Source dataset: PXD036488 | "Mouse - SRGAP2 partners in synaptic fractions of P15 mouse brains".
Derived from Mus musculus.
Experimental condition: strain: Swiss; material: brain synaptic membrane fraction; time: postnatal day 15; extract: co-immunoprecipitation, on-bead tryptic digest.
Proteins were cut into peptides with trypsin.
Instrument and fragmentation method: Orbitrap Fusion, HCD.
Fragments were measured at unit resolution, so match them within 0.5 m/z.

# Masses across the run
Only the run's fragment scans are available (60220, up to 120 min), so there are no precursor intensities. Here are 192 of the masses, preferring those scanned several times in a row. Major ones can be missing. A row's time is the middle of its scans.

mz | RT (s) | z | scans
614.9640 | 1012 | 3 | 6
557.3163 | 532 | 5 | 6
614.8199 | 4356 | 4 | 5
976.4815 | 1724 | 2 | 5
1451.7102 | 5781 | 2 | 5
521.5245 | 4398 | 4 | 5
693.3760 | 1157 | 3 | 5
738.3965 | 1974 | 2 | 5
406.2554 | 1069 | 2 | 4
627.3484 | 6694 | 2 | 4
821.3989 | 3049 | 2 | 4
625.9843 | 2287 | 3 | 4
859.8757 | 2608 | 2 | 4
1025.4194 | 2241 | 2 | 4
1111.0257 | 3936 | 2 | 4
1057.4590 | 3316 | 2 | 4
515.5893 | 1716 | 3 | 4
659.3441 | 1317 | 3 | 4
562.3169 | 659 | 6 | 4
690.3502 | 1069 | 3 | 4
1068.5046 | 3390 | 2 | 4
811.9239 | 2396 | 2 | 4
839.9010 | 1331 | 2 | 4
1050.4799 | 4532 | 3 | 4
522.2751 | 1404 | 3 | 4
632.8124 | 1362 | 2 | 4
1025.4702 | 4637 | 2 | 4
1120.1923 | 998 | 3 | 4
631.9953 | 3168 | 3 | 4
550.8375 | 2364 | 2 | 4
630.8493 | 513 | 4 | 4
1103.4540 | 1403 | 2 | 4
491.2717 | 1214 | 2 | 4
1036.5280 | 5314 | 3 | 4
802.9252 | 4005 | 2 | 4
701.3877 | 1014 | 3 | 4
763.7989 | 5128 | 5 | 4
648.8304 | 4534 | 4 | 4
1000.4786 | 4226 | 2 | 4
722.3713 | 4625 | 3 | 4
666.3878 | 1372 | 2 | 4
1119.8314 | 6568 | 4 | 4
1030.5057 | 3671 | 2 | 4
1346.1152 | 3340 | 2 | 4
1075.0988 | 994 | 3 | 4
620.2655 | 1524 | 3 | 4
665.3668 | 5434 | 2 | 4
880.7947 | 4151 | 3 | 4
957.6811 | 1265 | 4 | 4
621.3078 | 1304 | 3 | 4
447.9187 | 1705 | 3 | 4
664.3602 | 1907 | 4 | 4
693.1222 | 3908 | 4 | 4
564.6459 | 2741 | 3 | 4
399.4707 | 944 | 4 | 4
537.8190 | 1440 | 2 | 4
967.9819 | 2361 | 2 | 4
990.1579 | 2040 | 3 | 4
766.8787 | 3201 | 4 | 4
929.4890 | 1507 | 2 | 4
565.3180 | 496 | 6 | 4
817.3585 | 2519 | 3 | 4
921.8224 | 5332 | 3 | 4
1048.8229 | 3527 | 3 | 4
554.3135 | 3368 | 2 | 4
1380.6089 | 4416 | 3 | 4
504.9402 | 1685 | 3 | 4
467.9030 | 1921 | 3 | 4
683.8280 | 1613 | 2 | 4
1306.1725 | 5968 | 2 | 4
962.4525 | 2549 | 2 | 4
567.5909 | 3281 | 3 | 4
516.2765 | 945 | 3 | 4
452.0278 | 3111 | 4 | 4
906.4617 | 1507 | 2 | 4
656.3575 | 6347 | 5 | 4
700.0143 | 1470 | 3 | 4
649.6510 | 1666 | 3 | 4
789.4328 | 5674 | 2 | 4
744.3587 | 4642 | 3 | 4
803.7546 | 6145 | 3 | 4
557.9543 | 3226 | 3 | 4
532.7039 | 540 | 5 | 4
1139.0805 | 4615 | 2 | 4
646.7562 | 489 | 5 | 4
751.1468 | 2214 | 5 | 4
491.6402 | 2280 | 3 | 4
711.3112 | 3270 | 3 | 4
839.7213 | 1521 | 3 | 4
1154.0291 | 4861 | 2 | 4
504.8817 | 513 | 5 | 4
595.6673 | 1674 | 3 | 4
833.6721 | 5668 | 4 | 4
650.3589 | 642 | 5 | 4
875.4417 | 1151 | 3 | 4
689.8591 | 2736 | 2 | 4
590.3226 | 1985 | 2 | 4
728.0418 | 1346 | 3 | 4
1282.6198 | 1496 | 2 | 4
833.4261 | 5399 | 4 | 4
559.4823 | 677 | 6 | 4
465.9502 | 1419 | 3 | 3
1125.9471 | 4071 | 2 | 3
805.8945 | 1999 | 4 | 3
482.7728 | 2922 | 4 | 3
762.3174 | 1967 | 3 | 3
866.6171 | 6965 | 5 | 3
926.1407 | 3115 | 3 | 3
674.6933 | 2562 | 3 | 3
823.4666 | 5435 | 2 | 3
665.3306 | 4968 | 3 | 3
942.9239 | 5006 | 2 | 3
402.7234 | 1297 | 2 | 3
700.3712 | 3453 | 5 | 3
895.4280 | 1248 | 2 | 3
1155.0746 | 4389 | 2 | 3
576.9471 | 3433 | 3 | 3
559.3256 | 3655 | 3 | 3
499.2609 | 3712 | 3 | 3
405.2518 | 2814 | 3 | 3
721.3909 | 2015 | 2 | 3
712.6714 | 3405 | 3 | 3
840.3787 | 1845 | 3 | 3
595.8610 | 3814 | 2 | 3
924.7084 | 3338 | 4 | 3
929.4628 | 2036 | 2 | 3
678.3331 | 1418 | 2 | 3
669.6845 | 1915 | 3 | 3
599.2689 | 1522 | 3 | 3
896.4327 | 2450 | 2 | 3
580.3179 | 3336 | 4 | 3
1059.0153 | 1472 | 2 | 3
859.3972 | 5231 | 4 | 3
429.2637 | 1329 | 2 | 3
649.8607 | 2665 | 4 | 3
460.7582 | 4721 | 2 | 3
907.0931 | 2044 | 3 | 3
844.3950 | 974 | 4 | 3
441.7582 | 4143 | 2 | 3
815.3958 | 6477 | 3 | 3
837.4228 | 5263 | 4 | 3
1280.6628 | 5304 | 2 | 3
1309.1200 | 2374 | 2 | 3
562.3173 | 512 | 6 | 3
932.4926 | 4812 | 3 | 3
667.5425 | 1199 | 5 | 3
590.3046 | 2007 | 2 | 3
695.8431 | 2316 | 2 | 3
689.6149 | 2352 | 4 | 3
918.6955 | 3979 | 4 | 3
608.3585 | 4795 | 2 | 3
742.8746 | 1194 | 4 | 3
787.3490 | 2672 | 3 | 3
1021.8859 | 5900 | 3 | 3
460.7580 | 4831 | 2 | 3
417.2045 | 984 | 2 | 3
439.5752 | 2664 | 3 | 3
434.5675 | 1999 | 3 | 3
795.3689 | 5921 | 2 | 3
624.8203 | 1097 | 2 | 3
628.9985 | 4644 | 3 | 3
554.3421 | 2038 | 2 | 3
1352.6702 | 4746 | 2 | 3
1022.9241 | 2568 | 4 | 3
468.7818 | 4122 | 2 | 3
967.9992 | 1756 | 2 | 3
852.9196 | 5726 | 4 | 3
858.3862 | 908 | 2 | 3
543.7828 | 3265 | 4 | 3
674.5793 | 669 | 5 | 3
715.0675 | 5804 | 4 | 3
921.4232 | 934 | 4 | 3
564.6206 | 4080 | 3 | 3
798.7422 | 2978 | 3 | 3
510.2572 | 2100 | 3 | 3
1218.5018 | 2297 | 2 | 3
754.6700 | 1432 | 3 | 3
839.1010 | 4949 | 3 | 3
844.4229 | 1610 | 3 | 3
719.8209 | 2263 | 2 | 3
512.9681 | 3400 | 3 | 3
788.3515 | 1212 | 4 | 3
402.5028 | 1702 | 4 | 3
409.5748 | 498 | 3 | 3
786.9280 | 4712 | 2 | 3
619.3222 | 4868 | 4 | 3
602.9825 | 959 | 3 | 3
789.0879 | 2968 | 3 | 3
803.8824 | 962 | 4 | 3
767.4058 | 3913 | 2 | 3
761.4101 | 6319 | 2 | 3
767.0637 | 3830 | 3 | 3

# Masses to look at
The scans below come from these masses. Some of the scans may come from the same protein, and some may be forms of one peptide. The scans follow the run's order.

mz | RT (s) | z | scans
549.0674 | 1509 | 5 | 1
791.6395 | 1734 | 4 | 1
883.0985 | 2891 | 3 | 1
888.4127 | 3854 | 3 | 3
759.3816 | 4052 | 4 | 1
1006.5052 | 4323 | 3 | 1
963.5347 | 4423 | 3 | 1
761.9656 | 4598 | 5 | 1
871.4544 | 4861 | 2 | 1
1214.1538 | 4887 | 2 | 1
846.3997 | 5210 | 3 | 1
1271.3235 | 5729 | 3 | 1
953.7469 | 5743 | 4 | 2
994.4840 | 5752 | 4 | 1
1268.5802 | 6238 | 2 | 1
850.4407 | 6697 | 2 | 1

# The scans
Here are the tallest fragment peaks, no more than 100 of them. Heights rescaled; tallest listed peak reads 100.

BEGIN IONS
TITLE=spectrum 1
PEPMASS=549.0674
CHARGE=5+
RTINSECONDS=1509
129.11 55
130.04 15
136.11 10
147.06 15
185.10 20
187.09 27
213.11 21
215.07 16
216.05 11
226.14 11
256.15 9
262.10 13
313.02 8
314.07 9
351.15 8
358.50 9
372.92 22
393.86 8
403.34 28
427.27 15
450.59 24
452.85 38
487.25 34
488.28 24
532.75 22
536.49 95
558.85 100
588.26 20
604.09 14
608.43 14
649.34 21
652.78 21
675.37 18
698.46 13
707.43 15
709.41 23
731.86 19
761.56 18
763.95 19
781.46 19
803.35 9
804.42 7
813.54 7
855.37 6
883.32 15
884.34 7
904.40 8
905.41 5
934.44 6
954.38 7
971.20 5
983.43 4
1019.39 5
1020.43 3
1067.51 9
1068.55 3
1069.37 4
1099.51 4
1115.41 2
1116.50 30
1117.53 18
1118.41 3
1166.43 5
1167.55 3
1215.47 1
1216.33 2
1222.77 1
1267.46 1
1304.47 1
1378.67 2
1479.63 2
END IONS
Best hit: M(ox)PSKPGEDFEHAALVPDTSKTPQDK
Confidence: 0.98
Competing matches: none
Protein: Microtubule-associated protein 2 (Map2, P20357)
Peaks accounted for: 129.11 -> y1-H2O; 147.06 -> y1; 262.10 -> y2; 314.07 -> b3-H2O; 452.85 -> y8++; 487.25 -> y4; 536.49 -> y15+++; 558.85 -> y10++; 588.26 -> y5; 608.43 -> y11++; 698.46 -> b13-H2O++ or y6-H2O; 707.43 -> b13++; 761.56 -> y21+++; 763.95 -> b14++; 803.35 -> y7; 813.54 -> b15++; 904.40 -> y8; 905.41 -> y8 M+1; 1019.39 -> y9; 1020.43 -> y9 M+1; 1099.51 -> y10-NH3; 1116.50 -> y10; 1117.53 -> y10 M+1; 1215.47 -> y11

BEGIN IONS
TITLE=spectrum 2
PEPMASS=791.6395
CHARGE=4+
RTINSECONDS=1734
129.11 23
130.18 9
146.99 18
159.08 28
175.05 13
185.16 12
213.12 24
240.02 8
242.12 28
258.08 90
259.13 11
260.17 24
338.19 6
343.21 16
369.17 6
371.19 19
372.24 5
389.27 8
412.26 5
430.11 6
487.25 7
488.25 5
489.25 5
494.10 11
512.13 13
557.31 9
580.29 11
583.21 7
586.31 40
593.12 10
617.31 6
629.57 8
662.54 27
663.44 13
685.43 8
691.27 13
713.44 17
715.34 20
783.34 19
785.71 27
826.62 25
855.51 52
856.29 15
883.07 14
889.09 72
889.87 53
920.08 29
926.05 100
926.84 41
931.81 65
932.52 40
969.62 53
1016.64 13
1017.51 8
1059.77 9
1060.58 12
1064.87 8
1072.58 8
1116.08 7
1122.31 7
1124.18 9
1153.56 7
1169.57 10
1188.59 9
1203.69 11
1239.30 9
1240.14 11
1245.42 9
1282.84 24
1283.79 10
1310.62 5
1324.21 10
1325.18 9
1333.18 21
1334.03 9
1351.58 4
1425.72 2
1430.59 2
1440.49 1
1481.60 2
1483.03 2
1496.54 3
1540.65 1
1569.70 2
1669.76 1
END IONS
Best hit: TGVIQTSTEQSFSKEDQKGQEHTIDELK
Confidence: 0.99
Competing matches: none
Protein: Microtubule-associated protein 2 (Map2, P20357)
Peaks accounted for: 129.11 -> y1-H2O; 146.99 -> y1; 159.08 -> b2; 240.02 -> b3-H2O; 242.12 -> y2-H2O; 258.08 -> b3; 260.17 -> y2; 343.21 -> a4; 371.19 -> b4; 389.27 -> y3; 487.25 -> y4-NH3; 583.21 -> b6-NH3; 617.31 -> y5; 713.44 -> y12++; 826.62 -> y21+++ or y14-H2O++; 855.51 -> y7; 889.09 -> y23+++; 926.05 -> b25+++; 931.81 -> y24+++; 969.62 -> y25+++; 1016.64 -> y17++; 1124.18 -> y19++; 1169.57 -> y10; 1188.59 -> y20++; 1239.30 -> y21++; 1282.84 -> y22++; 1324.21 -> y23-H2O++; 1333.18 -> y23++; 1425.72 -> y12; 1540.65 -> y13; 1669.76 -> y14

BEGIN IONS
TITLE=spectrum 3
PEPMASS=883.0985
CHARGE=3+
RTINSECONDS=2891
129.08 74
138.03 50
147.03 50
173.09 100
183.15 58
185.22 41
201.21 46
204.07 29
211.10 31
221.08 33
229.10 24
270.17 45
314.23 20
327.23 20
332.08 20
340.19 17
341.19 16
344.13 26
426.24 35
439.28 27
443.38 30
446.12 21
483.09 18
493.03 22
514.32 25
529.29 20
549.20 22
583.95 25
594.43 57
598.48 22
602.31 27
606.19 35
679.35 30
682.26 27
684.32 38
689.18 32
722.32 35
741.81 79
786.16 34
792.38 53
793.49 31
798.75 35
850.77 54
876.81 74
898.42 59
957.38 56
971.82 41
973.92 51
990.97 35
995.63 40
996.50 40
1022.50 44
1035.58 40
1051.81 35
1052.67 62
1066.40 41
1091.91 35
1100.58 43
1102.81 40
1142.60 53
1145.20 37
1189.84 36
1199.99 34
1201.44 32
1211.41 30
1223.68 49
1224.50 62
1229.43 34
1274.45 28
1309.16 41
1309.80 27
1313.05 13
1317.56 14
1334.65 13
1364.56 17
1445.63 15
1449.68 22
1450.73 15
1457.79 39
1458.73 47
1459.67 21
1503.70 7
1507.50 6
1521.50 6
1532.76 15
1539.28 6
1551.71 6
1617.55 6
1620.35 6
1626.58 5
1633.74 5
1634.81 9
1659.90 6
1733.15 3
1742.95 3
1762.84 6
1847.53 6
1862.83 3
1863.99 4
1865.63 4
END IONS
Best hit: VTGGQTIQ(deam)VETSSESPFPAKEYYK
Confidence: 0.65
Competing matches: VTGGQ(deam)TIQVETSSESPFPAKEYYK (0.20); VTGGQTIQVETSSESPFPAKEYYK isolated at M+1 (0.10)
Protein: Microtubule-associated protein 2 (Map2, P20357)
Peaks accounted for (first sequence): 129.08 -> y1-H2O; 147.03 -> y1; 173.09 -> a2; 201.21 -> b2; 443.38 -> b5 or b9++; 602.31 -> y4; 898.42 -> y7; 1052.67 -> y18++; 1102.81 -> y19++; 1142.60 -> y9; 1224.50 -> y22++; 1229.43 -> y10; 1274.45 -> y23++; 1445.63 -> y12; 1532.76 -> y13; 1633.74 -> y14; 1762.84 -> y15

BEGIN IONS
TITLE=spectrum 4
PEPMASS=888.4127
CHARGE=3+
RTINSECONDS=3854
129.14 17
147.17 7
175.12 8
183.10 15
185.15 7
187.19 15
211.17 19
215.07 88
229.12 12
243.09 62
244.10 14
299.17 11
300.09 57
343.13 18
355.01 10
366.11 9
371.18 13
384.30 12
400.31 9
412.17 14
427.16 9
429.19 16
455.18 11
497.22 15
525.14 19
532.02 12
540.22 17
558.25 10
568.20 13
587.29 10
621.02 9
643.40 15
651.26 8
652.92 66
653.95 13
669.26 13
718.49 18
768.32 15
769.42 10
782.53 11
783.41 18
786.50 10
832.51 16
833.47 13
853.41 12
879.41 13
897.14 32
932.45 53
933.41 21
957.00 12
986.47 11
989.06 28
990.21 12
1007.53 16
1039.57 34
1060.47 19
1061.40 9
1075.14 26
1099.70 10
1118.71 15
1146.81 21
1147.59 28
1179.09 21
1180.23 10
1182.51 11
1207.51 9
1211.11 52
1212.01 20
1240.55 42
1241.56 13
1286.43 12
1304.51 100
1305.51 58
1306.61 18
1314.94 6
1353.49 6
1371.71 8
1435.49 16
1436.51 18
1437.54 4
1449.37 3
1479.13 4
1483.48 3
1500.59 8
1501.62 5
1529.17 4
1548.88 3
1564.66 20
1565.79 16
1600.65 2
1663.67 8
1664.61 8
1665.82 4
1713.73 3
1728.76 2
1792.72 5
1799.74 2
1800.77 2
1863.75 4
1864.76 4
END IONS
Best hit: LEGAGSATIAEVEMPFYEDKSGM(ox)SK
Confidence: 0.99
Competing matches: none
Protein: Microtubule-associated protein 2 (Map2, P20357)
Peaks accounted for: 129.14 -> y1-H2O; 147.17 -> y1; 215.07 -> a2; 243.09 -> b2; 300.09 -> b3; 343.13 -> a4; 371.18 -> b4; 497.22 -> b6-H2O; 525.14 -> y5; 558.25 -> a7; 568.20 -> b7-H2O; 652.92 -> y11++; 669.26 -> b8-H2O; 718.49 -> y12++; 768.32 -> y7; 832.51 -> y14++; 853.41 -> b10-H2O; 879.41 -> y8-H2O; 897.14 -> y15++; 932.45 -> y16++; 989.06 -> y17++; 1039.57 -> y18++; 1060.47 -> y9; 1061.40 -> y9 M+1; 1075.14 -> y19++; 1118.71 -> y20++; 1146.81 -> y21++; 1182.51 -> y22++; 1207.51 -> y10; 1211.11 -> y23++; 1286.43 -> y11-H2O; 1304.51 -> y11; 1305.51 -> y11 M+1; 1435.49 -> y12; 1436.51 -> y12 M+1; 1564.66 -> y13; 1565.79 -> y13 M+1; 1663.67 -> y14; 1664.61 -> y14 M+1; 1792.72 -> y15; 1863.75 -> y16; 1864.76 -> y16 M+1

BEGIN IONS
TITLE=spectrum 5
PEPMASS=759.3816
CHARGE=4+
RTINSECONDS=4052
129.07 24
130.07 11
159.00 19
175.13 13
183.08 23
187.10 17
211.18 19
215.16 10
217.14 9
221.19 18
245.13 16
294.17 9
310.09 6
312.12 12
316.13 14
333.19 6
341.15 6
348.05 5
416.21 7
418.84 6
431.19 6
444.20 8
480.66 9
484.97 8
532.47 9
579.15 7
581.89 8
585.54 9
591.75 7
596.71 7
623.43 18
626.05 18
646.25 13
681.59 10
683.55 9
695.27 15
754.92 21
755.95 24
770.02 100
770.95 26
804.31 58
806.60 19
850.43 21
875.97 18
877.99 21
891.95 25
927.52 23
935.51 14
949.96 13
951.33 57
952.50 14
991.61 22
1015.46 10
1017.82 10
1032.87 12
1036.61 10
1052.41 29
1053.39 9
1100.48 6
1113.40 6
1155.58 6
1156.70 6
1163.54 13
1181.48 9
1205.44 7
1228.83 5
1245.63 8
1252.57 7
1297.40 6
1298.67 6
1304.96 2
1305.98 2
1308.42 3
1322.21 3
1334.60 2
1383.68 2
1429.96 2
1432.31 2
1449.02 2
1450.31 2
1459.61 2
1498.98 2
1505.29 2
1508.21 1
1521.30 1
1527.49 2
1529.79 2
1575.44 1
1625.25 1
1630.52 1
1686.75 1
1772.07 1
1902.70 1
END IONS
Best hit: KDLQGM(ox)EGEKLPPVPFAQTFGTNLEDR isolated at M+1
Confidence: 0.98
Competing matches: none
Protein: Microtubule-associated protein 2 (Map2, P20357)
Peaks accounted for: 175.13 -> y1; 480.66 -> b13+++; 484.97 -> b4; 623.43 -> b11++; 646.25 -> y5; 695.27 -> b19+++; 754.92 -> p-H2O++++; 770.02 -> b14++; 804.31 -> y7; 850.43 -> y23+++; 891.95 -> b16++; 927.52 -> b17++; 951.33 -> y8; 952.50 -> y8 M+1; 991.61 -> b18++; 1015.46 -> y18++; 1032.87 -> b19-H2O++; 1052.41 -> y9; 1053.39 -> y9 M+1; 1163.54 -> y10-NH3; 1245.63 -> b11; 1308.42 -> b24++

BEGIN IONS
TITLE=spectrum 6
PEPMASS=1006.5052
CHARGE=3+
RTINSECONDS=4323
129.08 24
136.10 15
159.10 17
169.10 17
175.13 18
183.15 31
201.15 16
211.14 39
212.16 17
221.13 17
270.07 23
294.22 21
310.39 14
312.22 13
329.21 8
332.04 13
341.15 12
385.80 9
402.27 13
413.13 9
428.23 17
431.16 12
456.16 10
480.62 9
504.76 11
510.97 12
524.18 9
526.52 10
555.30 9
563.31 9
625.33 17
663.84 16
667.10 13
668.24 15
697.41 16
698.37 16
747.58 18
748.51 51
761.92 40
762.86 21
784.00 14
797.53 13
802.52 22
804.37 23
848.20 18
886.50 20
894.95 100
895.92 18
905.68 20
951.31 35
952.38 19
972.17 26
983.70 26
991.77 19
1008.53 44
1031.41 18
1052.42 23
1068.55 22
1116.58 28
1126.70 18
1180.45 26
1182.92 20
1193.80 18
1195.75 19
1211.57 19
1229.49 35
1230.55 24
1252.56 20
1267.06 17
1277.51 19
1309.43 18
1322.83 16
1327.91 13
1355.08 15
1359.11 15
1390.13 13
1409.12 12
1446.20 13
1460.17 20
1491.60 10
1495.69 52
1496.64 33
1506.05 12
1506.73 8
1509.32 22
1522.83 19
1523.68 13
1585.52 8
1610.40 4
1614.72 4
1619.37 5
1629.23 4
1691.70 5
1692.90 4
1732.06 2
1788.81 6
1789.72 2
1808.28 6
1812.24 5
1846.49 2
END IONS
Best hit: KDLQGMEGEKLPPVPFAQTFGTNLEDR
Confidence: 0.99
Competing matches: none
Protein: Microtubule-associated protein 2 (Map2, P20357)
Peaks accounted for: 175.13 -> y1; 329.21 -> a3; 524.18 -> b5-H2O; 663.84 -> b12++; 748.51 -> y13++; 761.92 -> b14++; 802.52 -> b7; 804.37 -> y7; 894.95 -> y16++; 951.31 -> y8; 952.38 -> y8 M+1; 983.70 -> b18++; 1052.42 -> y9; 1116.58 -> b10; 1180.45 -> y10; 1211.57 -> b11-H2O; 1229.49 -> b11; 1230.55 -> b11 M+1; 1267.06 -> y23++; 1495.69 -> y13; 1496.64 -> y13 M+1; 1522.83 -> b14; 1523.68 -> b14 M+1; 1691.70 -> y15; 1692.90 -> y15 M+1; 1788.81 -> y16; 1789.72 -> y16 M+1

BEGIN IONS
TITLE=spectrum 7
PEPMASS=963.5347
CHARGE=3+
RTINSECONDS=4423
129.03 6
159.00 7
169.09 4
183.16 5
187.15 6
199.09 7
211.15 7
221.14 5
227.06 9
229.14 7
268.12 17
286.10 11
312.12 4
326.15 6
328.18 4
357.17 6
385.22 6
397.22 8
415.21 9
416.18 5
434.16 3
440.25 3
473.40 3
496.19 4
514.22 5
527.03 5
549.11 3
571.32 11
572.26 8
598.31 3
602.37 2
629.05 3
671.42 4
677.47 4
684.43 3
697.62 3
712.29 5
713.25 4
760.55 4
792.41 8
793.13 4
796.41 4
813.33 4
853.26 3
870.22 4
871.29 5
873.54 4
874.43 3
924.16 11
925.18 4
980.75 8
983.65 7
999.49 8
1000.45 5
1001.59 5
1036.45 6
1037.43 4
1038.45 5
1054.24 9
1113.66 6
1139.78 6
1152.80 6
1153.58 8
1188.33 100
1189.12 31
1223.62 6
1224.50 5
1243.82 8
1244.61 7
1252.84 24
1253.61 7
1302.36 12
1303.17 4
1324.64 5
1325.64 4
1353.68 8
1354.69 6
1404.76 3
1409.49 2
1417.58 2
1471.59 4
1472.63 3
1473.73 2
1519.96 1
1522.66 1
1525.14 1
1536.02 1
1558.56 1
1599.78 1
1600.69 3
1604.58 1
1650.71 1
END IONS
Best hit: VSVVEPGNFIAATSLYSPERIQAIAKK
Confidence: 0.90
Competing matches: none
Protein: D-beta-hydroxybutyrate dehydrogenase, mitochondrial (Bdh1, Q80XN0)
Peaks accounted for: 169.09 -> b2-H2O; 187.15 -> b2; 268.12 -> b3-H2O; 286.10 -> b3; 385.22 -> b4; 496.19 -> b5-H2O; 514.22 -> b5; 792.41 -> y22+++; 853.26 -> y15++; 924.16 -> y17++; 980.75 -> y18++; 1054.24 -> y19++; 1113.66 -> b11; 1139.78 -> y21++; 1153.58 -> y10; 1188.33 -> y22++; 1252.84 -> y23++; 1302.36 -> y24++

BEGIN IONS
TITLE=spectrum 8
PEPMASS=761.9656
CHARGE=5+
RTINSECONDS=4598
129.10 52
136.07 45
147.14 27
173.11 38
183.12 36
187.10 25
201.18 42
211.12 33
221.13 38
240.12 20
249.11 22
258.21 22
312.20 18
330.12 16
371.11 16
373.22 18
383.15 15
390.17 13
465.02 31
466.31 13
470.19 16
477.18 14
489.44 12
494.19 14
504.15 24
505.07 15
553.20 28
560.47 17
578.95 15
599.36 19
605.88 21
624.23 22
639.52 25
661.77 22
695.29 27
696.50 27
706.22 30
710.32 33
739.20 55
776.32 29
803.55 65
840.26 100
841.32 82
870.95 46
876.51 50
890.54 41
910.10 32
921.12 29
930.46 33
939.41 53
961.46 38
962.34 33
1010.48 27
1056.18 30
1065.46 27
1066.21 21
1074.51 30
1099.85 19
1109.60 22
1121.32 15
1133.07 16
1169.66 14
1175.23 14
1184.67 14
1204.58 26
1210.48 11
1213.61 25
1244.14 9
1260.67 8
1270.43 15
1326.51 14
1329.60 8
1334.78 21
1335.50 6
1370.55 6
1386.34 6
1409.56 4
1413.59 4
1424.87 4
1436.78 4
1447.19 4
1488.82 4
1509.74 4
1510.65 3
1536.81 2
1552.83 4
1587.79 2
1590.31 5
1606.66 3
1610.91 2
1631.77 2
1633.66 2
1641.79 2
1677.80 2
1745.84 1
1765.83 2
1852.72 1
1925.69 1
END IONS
Best hit: EDQKGQEHTIDELKQDSFPISLEQAVTDAAM(ox)TSK
Confidence: 0.99
Competing matches: none
Protein: Microtubule-associated protein 2 (Map2, P20357)
Peaks accounted for: 129.10 -> y1-H2O; 147.14 -> y1; 187.10 -> b3++; 373.22 -> b3; 470.19 -> y9++; 553.20 -> y5; 624.23 -> y6; 706.22 -> b12++; 710.32 -> b18+++; 739.20 -> y7; 840.26 -> y8; 890.54 -> b15++; 939.41 -> y9; 1010.48 -> y10; 1065.46 -> b18++; 1133.07 -> y21-H2O++; 1204.58 -> b21-H2O++; 1213.61 -> b21++; 1270.43 -> b22++; 1334.78 -> b23++; 1677.80 -> y16

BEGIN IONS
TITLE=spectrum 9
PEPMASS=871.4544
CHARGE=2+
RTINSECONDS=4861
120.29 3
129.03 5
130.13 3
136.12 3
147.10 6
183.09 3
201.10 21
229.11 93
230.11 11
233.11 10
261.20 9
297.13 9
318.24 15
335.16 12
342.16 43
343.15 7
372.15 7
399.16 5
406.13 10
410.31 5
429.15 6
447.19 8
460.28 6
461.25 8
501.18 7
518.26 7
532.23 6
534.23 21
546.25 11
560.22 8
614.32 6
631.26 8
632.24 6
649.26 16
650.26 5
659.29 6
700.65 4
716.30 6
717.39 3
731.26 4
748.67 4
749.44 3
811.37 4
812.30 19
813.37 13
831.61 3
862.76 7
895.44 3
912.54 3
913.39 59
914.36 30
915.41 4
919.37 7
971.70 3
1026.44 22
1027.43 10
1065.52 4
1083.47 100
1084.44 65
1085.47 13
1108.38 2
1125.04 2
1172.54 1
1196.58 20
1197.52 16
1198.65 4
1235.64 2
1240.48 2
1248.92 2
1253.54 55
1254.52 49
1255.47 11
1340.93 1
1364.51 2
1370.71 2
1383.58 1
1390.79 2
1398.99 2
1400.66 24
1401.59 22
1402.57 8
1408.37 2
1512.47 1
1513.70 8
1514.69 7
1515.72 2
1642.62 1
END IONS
Best hit: VELFGLGITYDQASTK
Confidence: 0.99
Competing matches: none
Protein: Microtubule-associated protein 2 (Map2, P20357)
Peaks accounted for: 129.03 -> y1-H2O; 136.12 -> Imm-Y; 147.10 -> y1; 201.10 -> a2; 229.11 -> b2; 335.16 -> y3; 342.16 -> b3; 406.13 -> y4; 461.25 -> a4; 518.26 -> a5; 534.23 -> y5; 546.25 -> b5; 649.26 -> y6; 650.26 -> y6 M+1; 659.29 -> b6; 716.30 -> b7; 717.39 -> b7 M+1; 811.37 -> b8-H2O; 812.30 -> y7; 895.44 -> y8-H2O; 912.54 -> b9-H2O; 913.39 -> y8; 914.36 -> y8 M+1; 1026.44 -> y9; 1027.43 -> y9 M+1; 1083.47 -> y10; 1084.44 -> y10 M+1; 1196.58 -> y11; 1197.52 -> y11 M+1; 1235.64 -> y12-H2O; 1253.54 -> y12; 1254.52 -> y12 M+1; 1383.58 -> y13-NH3; 1400.66 -> y13; 1401.59 -> y13 M+1; 1513.70 -> y14; 1514.69 -> y14 M+1

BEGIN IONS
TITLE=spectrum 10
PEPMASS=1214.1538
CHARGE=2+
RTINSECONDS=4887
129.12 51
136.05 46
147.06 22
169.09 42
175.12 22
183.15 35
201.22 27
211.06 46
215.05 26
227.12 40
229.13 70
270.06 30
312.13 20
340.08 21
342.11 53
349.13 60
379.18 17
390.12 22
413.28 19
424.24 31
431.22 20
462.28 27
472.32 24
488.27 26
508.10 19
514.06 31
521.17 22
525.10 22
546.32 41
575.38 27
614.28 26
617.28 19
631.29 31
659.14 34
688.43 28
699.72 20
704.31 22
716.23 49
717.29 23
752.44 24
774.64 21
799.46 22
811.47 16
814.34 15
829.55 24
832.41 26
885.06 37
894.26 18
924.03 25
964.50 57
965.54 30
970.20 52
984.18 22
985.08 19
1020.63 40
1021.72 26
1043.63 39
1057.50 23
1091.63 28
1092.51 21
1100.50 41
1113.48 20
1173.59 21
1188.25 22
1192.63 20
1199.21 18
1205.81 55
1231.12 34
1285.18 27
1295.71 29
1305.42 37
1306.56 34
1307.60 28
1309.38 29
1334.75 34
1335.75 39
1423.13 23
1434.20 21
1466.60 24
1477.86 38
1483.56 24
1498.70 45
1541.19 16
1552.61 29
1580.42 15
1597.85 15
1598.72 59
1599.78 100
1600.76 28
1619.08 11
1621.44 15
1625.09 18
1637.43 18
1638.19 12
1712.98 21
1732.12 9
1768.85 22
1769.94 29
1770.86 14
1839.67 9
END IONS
Compared with scan 9, the neutral mass is about 685.40 Da heavier. Shared peaks include that scan's b2, b3, b5, b6, b7 and y1. Moved by the same mass: scan 9's y3 to 1020.63 (y9 here), y4 to 1091.63 (y10 here), y6 to 1334.75 (y12 here), y8 to 1598.72 (y14 here), y10 to 1768.85 (y16 here).
Best hit: VELFGLGITYDQASTKELITTK
Confidence: 0.99
Competing matches: none
Protein: Microtubule-associated protein 2 (Map2, P20357)
Peaks accounted for: 129.12 -> y1-H2O; 136.05 -> Imm-Y; 147.06 -> y1; 201.22 -> a2; 211.06 -> b2-H2O; 229.13 -> b2; 342.11 -> b3; 349.13 -> y3; 462.28 -> y4; 546.32 -> b5; 575.38 -> y5; 631.29 -> a6; 659.14 -> b6; 688.43 -> a7; 704.31 -> y6; 716.23 -> b7; 717.29 -> b7 M+1; 811.47 -> b8-H2O; 814.34 -> y7-H2O; 829.55 -> b8; 832.41 -> y7; 885.06 -> y16++; 970.20 -> y18++; 1020.63 -> y9; 1021.72 -> y9 M+1; 1043.63 -> y19++; 1091.63 -> y10; 1092.51 -> y10 M+1; 1100.50 -> y20++; 1334.75 -> y12; 1598.72 -> y14; 1768.85 -> y16; 1769.94 -> y16 M+1

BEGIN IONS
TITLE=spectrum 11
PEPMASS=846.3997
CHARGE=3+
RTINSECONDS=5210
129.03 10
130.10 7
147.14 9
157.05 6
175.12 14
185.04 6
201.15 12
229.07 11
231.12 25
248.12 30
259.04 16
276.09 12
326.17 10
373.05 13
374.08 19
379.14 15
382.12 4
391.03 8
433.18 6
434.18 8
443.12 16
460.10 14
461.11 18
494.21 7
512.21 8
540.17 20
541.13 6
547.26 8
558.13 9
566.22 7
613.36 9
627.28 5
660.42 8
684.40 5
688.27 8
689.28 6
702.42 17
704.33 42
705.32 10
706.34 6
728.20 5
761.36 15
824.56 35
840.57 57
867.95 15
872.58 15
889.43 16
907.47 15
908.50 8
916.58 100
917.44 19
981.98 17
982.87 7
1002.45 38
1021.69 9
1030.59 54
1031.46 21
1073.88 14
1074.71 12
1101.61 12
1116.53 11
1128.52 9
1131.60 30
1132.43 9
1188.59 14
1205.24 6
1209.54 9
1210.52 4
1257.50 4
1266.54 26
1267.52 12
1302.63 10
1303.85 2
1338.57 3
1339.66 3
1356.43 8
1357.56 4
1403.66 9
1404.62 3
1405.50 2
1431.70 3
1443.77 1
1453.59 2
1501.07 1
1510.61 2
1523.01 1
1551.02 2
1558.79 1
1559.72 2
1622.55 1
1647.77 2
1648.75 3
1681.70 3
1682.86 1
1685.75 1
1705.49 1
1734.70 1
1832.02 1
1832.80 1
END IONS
Best hit: QFDSPMPSPFHGGSFTLPLDTMK
Confidence: 0.99
Competing matches: none
Protein: Microtubule-associated protein 2 (Map2, P20357)
Peaks accounted for: 129.03 -> y1-H2O; 147.14 -> y1; 248.12 -> a2; 259.04 -> b2-NH3; 276.09 -> b2; 373.05 -> b3-H2O; 374.08 -> b3-NH3; 379.14 -> y3; 391.03 -> b3; 460.10 -> b4-H2O or y8++; 461.11 -> b4-NH3; 494.21 -> y4; 547.26 -> a5; 558.13 -> b5-NH3; 627.28 -> b11-H2O++; 684.40 -> b13-H2O++; 688.27 -> b6-H2O; 702.42 -> y13++; 704.33 -> y6; 705.32 -> y6 M+1; 824.56 -> y15++; 840.57 -> p-H2O+++; 867.95 -> y16++; 907.47 -> y17-H2O++; 916.58 -> y17++; 981.98 -> y18++; 1030.59 -> y19++; 1073.88 -> y20++; 1116.53 -> b10-H2O; 1131.60 -> y21++; 1205.24 -> y22++; 1209.54 -> y11; 1210.52 -> y11 M+1; 1266.54 -> y12; 1267.52 -> y12 M+1; 1403.66 -> y13; 1404.62 -> y13 M+1; 1647.77 -> y15; 1734.70 -> y16

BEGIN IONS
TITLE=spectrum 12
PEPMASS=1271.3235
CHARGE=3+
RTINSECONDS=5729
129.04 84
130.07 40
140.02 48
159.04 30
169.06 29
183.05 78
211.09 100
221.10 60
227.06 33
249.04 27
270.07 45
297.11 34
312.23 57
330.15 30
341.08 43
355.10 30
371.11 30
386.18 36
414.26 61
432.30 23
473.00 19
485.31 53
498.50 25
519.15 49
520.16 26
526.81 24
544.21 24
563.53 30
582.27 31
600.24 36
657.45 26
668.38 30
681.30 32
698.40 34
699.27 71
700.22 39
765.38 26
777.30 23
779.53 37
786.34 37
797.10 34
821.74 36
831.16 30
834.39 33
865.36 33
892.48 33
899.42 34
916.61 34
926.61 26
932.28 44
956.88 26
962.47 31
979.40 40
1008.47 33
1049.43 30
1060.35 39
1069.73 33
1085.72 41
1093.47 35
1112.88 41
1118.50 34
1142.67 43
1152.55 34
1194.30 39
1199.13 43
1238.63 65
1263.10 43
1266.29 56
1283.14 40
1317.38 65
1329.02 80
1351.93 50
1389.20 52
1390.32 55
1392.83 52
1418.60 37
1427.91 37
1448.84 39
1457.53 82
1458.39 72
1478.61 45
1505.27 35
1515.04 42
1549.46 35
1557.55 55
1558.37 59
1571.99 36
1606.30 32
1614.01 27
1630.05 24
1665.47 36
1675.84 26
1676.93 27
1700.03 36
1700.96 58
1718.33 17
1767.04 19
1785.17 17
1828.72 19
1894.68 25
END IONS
Best hit: ADKVADVSISEVTTLLGNVHSPVVEGYVGENISGEVK
Confidence: 0.90
Competing matches: none
Protein: Microtubule-associated protein 2 (Map2, P20357)
Peaks accounted for: 129.04 -> y1-H2O; 159.04 -> a2; 169.06 -> b2-H2O; 414.26 -> b4; 432.30 -> y4; 485.31 -> b5; 519.15 -> y5; 600.24 -> b6; 699.27 -> b7; 700.22 -> b7 M+1; 765.38 -> b15++; 786.34 -> b8; 899.42 -> b9; 932.28 -> y9; 956.88 -> b19++; 1085.72 -> y21++; 1457.53 -> y28++; 1557.55 -> y30++; 1675.84 -> y16; 1676.93 -> y16 M+1; 1700.03 -> y33++ or b17

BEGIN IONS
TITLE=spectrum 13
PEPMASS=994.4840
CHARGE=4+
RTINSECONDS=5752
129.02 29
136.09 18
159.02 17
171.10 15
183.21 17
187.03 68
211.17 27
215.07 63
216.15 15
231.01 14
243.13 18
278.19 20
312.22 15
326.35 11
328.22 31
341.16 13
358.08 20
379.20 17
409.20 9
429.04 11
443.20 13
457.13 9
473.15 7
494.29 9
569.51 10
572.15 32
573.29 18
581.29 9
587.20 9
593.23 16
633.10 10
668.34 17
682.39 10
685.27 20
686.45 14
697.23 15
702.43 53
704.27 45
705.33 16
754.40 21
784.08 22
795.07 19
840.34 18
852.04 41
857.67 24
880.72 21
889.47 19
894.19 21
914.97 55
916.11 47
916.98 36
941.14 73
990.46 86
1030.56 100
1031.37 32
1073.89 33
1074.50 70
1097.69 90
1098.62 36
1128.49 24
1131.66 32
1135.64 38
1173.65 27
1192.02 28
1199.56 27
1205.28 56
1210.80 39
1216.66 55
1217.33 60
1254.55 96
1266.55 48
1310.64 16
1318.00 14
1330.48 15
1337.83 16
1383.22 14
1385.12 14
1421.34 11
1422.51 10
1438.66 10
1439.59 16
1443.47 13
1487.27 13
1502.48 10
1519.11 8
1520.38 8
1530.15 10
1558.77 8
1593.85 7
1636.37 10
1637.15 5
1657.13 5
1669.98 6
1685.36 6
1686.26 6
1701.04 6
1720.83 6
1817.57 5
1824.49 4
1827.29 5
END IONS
Compared with scan 11, the neutral mass is about 1437.73 Da heavier. Shared peaks include that scan's y3, y4, y6, y12, y13++, y19++, y21++ and y22++.
Best hit: DVLEDIPRWEGKQFDSPMPSPFHGGSFTLPLDTMK
Confidence: 0.99
Competing matches: none
Protein: Microtubule-associated protein 2 (Map2, P20357)
Peaks accounted for: 129.02 -> y1-H2O; 159.02 -> Imm-W; 187.03 -> a2; 215.07 -> b2; 278.19 -> y2; 328.22 -> b3; 379.20 -> y3; 409.20 -> y7++; 457.13 -> b4; 494.29 -> y4; 572.15 -> b5; 685.27 -> b6; 702.43 -> y13++; 704.27 -> y6; 705.33 -> y6 M+1; 784.08 -> b13++; 857.67 -> b14++; 914.97 -> b15++; 1030.56 -> y19++; 1074.50 -> y20++; 1097.69 -> y29+++; 1131.66 -> y21++; 1173.65 -> y31+++; 1199.56 -> b32+++; 1205.28 -> y22++; 1216.66 -> y32+++; 1254.55 -> y33+++; 1266.55 -> y12; 1310.64 -> b11; 1438.66 -> b12; 1519.11 -> y27++; 1520.38 -> b27-H2O++; 1636.37 -> b29++; 1824.49 -> y32++

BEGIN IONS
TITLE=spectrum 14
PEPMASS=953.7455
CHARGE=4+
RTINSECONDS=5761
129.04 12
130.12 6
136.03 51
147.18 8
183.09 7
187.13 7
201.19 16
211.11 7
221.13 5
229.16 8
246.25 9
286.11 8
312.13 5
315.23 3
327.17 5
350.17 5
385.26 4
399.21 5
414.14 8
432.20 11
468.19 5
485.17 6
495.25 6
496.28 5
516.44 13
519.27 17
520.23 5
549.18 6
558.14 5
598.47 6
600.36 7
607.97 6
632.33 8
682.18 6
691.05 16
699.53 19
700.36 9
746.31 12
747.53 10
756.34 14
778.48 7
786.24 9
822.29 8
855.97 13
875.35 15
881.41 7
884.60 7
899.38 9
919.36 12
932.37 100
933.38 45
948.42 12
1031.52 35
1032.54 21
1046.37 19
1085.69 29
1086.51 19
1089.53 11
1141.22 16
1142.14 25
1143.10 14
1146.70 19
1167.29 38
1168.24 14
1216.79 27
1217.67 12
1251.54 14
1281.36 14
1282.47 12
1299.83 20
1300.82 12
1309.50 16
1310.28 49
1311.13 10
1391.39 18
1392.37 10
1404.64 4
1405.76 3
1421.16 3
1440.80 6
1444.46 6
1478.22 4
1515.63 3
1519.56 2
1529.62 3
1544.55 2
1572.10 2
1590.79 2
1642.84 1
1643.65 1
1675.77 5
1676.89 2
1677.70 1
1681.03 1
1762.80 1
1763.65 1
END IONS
The same neutral mass as scan 12, at another charge. Shared peaks include that scan's b6, b8, b9, y4, y5, y9, y16 and y21++.
Best hit: ADKVADVSISEVTTLLGNVHSPVVEGYVGENISGEVK
Confidence: 0.99
Competing matches: none
Protein: Microtubule-associated protein 2 (Map2, P20357)
Peaks accounted for: 129.04 -> y1-H2O; 136.03 -> Imm-Y; 147.18 -> y1; 187.13 -> b2; 229.16 -> y2-NH3; 246.25 -> y2; 315.23 -> b3; 350.17 -> b7++; 414.14 -> b4; 432.20 -> y4; 468.19 -> b5-NH3; 485.17 -> b5; 516.44 -> y10++; 519.27 -> y5; 520.23 -> y5 M+1; 600.36 -> b6; 607.97 -> b12++; 632.33 -> y6; 691.05 -> y13++; 746.31 -> y7; 786.24 -> b8; 875.35 -> y8; 881.41 -> b9-H2O; 899.38 -> b9; 932.37 -> y9; 933.38 -> y9 M+1; 948.42 -> b19-H2O++ or b19-NH3++; 1031.52 -> y10; 1032.54 -> y10 M+1; 1085.69 -> y21++; 1142.14 -> y22++; 1146.70 -> b34+++; 1167.29 -> b23++; 1216.79 -> b24++; 1251.54 -> y12; 1281.36 -> b25++; 1299.83 -> y25++; 1309.50 -> b26++; 1391.39 -> b27++; 1440.80 -> b28++; 1529.62 -> b15; 1590.79 -> b31++; 1642.84 -> b16; 1643.65 -> b16 M+1; 1675.77 -> y16; 1676.89 -> y16 M+1; 1762.80 -> y17; 1763.65 -> y17 M+1

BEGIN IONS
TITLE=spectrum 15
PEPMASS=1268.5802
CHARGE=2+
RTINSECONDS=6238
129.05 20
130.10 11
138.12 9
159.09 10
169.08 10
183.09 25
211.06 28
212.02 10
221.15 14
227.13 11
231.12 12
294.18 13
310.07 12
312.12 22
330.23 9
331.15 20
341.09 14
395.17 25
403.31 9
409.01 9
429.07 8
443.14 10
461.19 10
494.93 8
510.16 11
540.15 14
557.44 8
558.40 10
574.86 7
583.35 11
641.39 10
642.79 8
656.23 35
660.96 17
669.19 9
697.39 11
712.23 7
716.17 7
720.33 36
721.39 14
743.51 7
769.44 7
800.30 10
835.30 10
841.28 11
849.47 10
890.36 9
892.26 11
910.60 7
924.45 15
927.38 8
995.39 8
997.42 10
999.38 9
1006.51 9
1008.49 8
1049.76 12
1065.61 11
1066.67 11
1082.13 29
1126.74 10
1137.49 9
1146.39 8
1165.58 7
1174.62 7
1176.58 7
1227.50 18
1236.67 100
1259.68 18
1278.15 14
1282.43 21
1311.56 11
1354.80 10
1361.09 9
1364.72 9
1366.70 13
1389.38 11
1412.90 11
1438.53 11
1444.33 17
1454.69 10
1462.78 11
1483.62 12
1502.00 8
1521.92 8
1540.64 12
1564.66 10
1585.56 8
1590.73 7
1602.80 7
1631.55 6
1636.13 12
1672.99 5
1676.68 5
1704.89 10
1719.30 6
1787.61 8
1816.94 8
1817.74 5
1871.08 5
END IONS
Best hit: (pyro)-QFDSPMPSPFHGGSFTLPLDTM(ox)K
Confidence: 0.99
Competing matches: none
Protein: Microtubule-associated protein 2 (Map2, P20357)
Peaks accounted for: 129.05 -> y1-H2O; 231.12 -> a2; 294.18 -> y2; 395.17 -> y3; 443.14 -> b4-H2O; 461.19 -> b4; 510.16 -> y4; 540.15 -> b5-H2O; 558.40 -> b5; 656.23 -> b12++; 720.33 -> y6; 721.39 -> y6 M+1; 769.44 -> b7-NH3; 924.45 -> y17++; 1082.13 -> y20++; 1236.67 -> b11-H2O; 1259.68 -> p-H2O++; 1282.43 -> y12; 1311.56 -> b12; 1438.53 -> b14-NH3; 1585.56 -> b15-NH3; 1602.80 -> b15; 1816.94 -> b17; 1817.74 -> b17 M+1

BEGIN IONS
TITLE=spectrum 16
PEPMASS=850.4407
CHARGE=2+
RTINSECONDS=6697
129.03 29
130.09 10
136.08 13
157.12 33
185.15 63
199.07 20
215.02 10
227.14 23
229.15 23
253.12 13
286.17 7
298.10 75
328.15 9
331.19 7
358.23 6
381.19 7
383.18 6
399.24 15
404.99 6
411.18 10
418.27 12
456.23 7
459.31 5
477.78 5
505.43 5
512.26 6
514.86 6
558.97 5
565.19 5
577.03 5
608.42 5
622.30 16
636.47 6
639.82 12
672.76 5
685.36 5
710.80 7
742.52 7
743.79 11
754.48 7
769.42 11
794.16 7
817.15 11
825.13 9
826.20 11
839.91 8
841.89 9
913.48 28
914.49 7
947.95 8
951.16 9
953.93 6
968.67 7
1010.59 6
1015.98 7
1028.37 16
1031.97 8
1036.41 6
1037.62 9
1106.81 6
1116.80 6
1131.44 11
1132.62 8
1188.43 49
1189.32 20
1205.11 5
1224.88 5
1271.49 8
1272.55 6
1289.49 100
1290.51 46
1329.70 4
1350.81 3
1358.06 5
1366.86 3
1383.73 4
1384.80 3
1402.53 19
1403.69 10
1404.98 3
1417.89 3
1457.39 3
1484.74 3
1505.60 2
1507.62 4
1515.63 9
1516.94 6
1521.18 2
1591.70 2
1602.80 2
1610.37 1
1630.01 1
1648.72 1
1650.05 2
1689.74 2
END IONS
Best hit: AILITGCDSGFGFSLAK
Confidence: 0.99
Competing matches: none
Protein: D-beta-hydroxybutyrate dehydrogenase, mitochondrial (Bdh1, Q80XN0)
Peaks accounted for: 129.03 -> y1-H2O; 157.12 -> a2; 185.15 -> b2; 298.10 -> b3; 331.19 -> y3; 383.18 -> a4; 411.18 -> b4; 418.27 -> y4; 512.26 -> b5; 514.86 -> y10++; 565.19 -> y5; 622.30 -> y6; 769.42 -> y7; 826.20 -> y8; 913.48 -> y9; 914.49 -> y9 M+1; 1028.37 -> y10; 1131.44 -> y11; 1132.62 -> y11 M+1; 1188.43 -> y12; 1189.32 -> y12 M+1; 1271.49 -> y13-H2O; 1289.49 -> y13; 1290.51 -> y13 M+1; 1402.53 -> y14; 1403.69 -> y14 M+1; 1515.63 -> y15

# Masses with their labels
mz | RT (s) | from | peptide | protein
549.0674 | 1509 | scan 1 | M(ox)PSKPGEDFEHAALVPDTSKTPQDK | Map2
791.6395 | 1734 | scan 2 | TGVIQTSTEQSFSKEDQKGQEHTIDELK | Map2
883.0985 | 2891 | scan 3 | VTGGQTIQ(deam)VETSSESPFPAKEYYK (modification uncertain) | Map2
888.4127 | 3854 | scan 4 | LEGAGSATIAEVEMPFYEDKSGM(ox)SK | Map2
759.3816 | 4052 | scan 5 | KDLQGM(ox)EGEKLPPVPFAQTFGTNLEDR isolated at M+1 | Map2
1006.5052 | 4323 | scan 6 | KDLQGMEGEKLPPVPFAQTFGTNLEDR | Map2
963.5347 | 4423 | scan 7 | VSVVEPGNFIAATSLYSPERIQAIAKK | Bdh1
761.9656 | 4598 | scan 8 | EDQKGQEHTIDELKQDSFPISLEQAVTDAAM(ox)TSK | Map2
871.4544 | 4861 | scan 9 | VELFGLGITYDQASTK | Map2
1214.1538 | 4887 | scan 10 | VELFGLGITYDQASTKELITTK | Map2
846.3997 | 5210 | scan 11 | QFDSPMPSPFHGGSFTLPLDTMK | Map2
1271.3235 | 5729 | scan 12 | ADKVADVSISEVTTLLGNVHSPVVEGYVGENISGEVK | Map2
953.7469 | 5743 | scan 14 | ADKVADVSISEVTTLLGNVHSPVVEGYVGENISGEVK | Map2
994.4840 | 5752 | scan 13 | DVLEDIPRWEGKQFDSPMPSPFHGGSFTLPLDTMK | Map2
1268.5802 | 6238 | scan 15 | (pyro)-QFDSPMPSPFHGGSFTLPLDTM(ox)K | Map2
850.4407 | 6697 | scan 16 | AILITGCDSGFGFSLAK | Bdh1

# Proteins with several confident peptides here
- Scans 1, 2, 3, 4, 5, 6, 8, 9, 10, 11, 12, 13, 14 and 15: 11 peptides of Microtubule-associated protein 2 (Map2, P20357). These scans cover residues 184-235, 294-328, 375-411, 466-513, 545-569, 776-799 and 989-1010 of its 1828 residues.
- Scans 7 and 16: 2 peptides of D-beta-hydroxybutyrate dehydrogenase, mitochondrial (Bdh1, Q80XN0). These scans cover residues 57-73 and 233-259 of its 343 residues.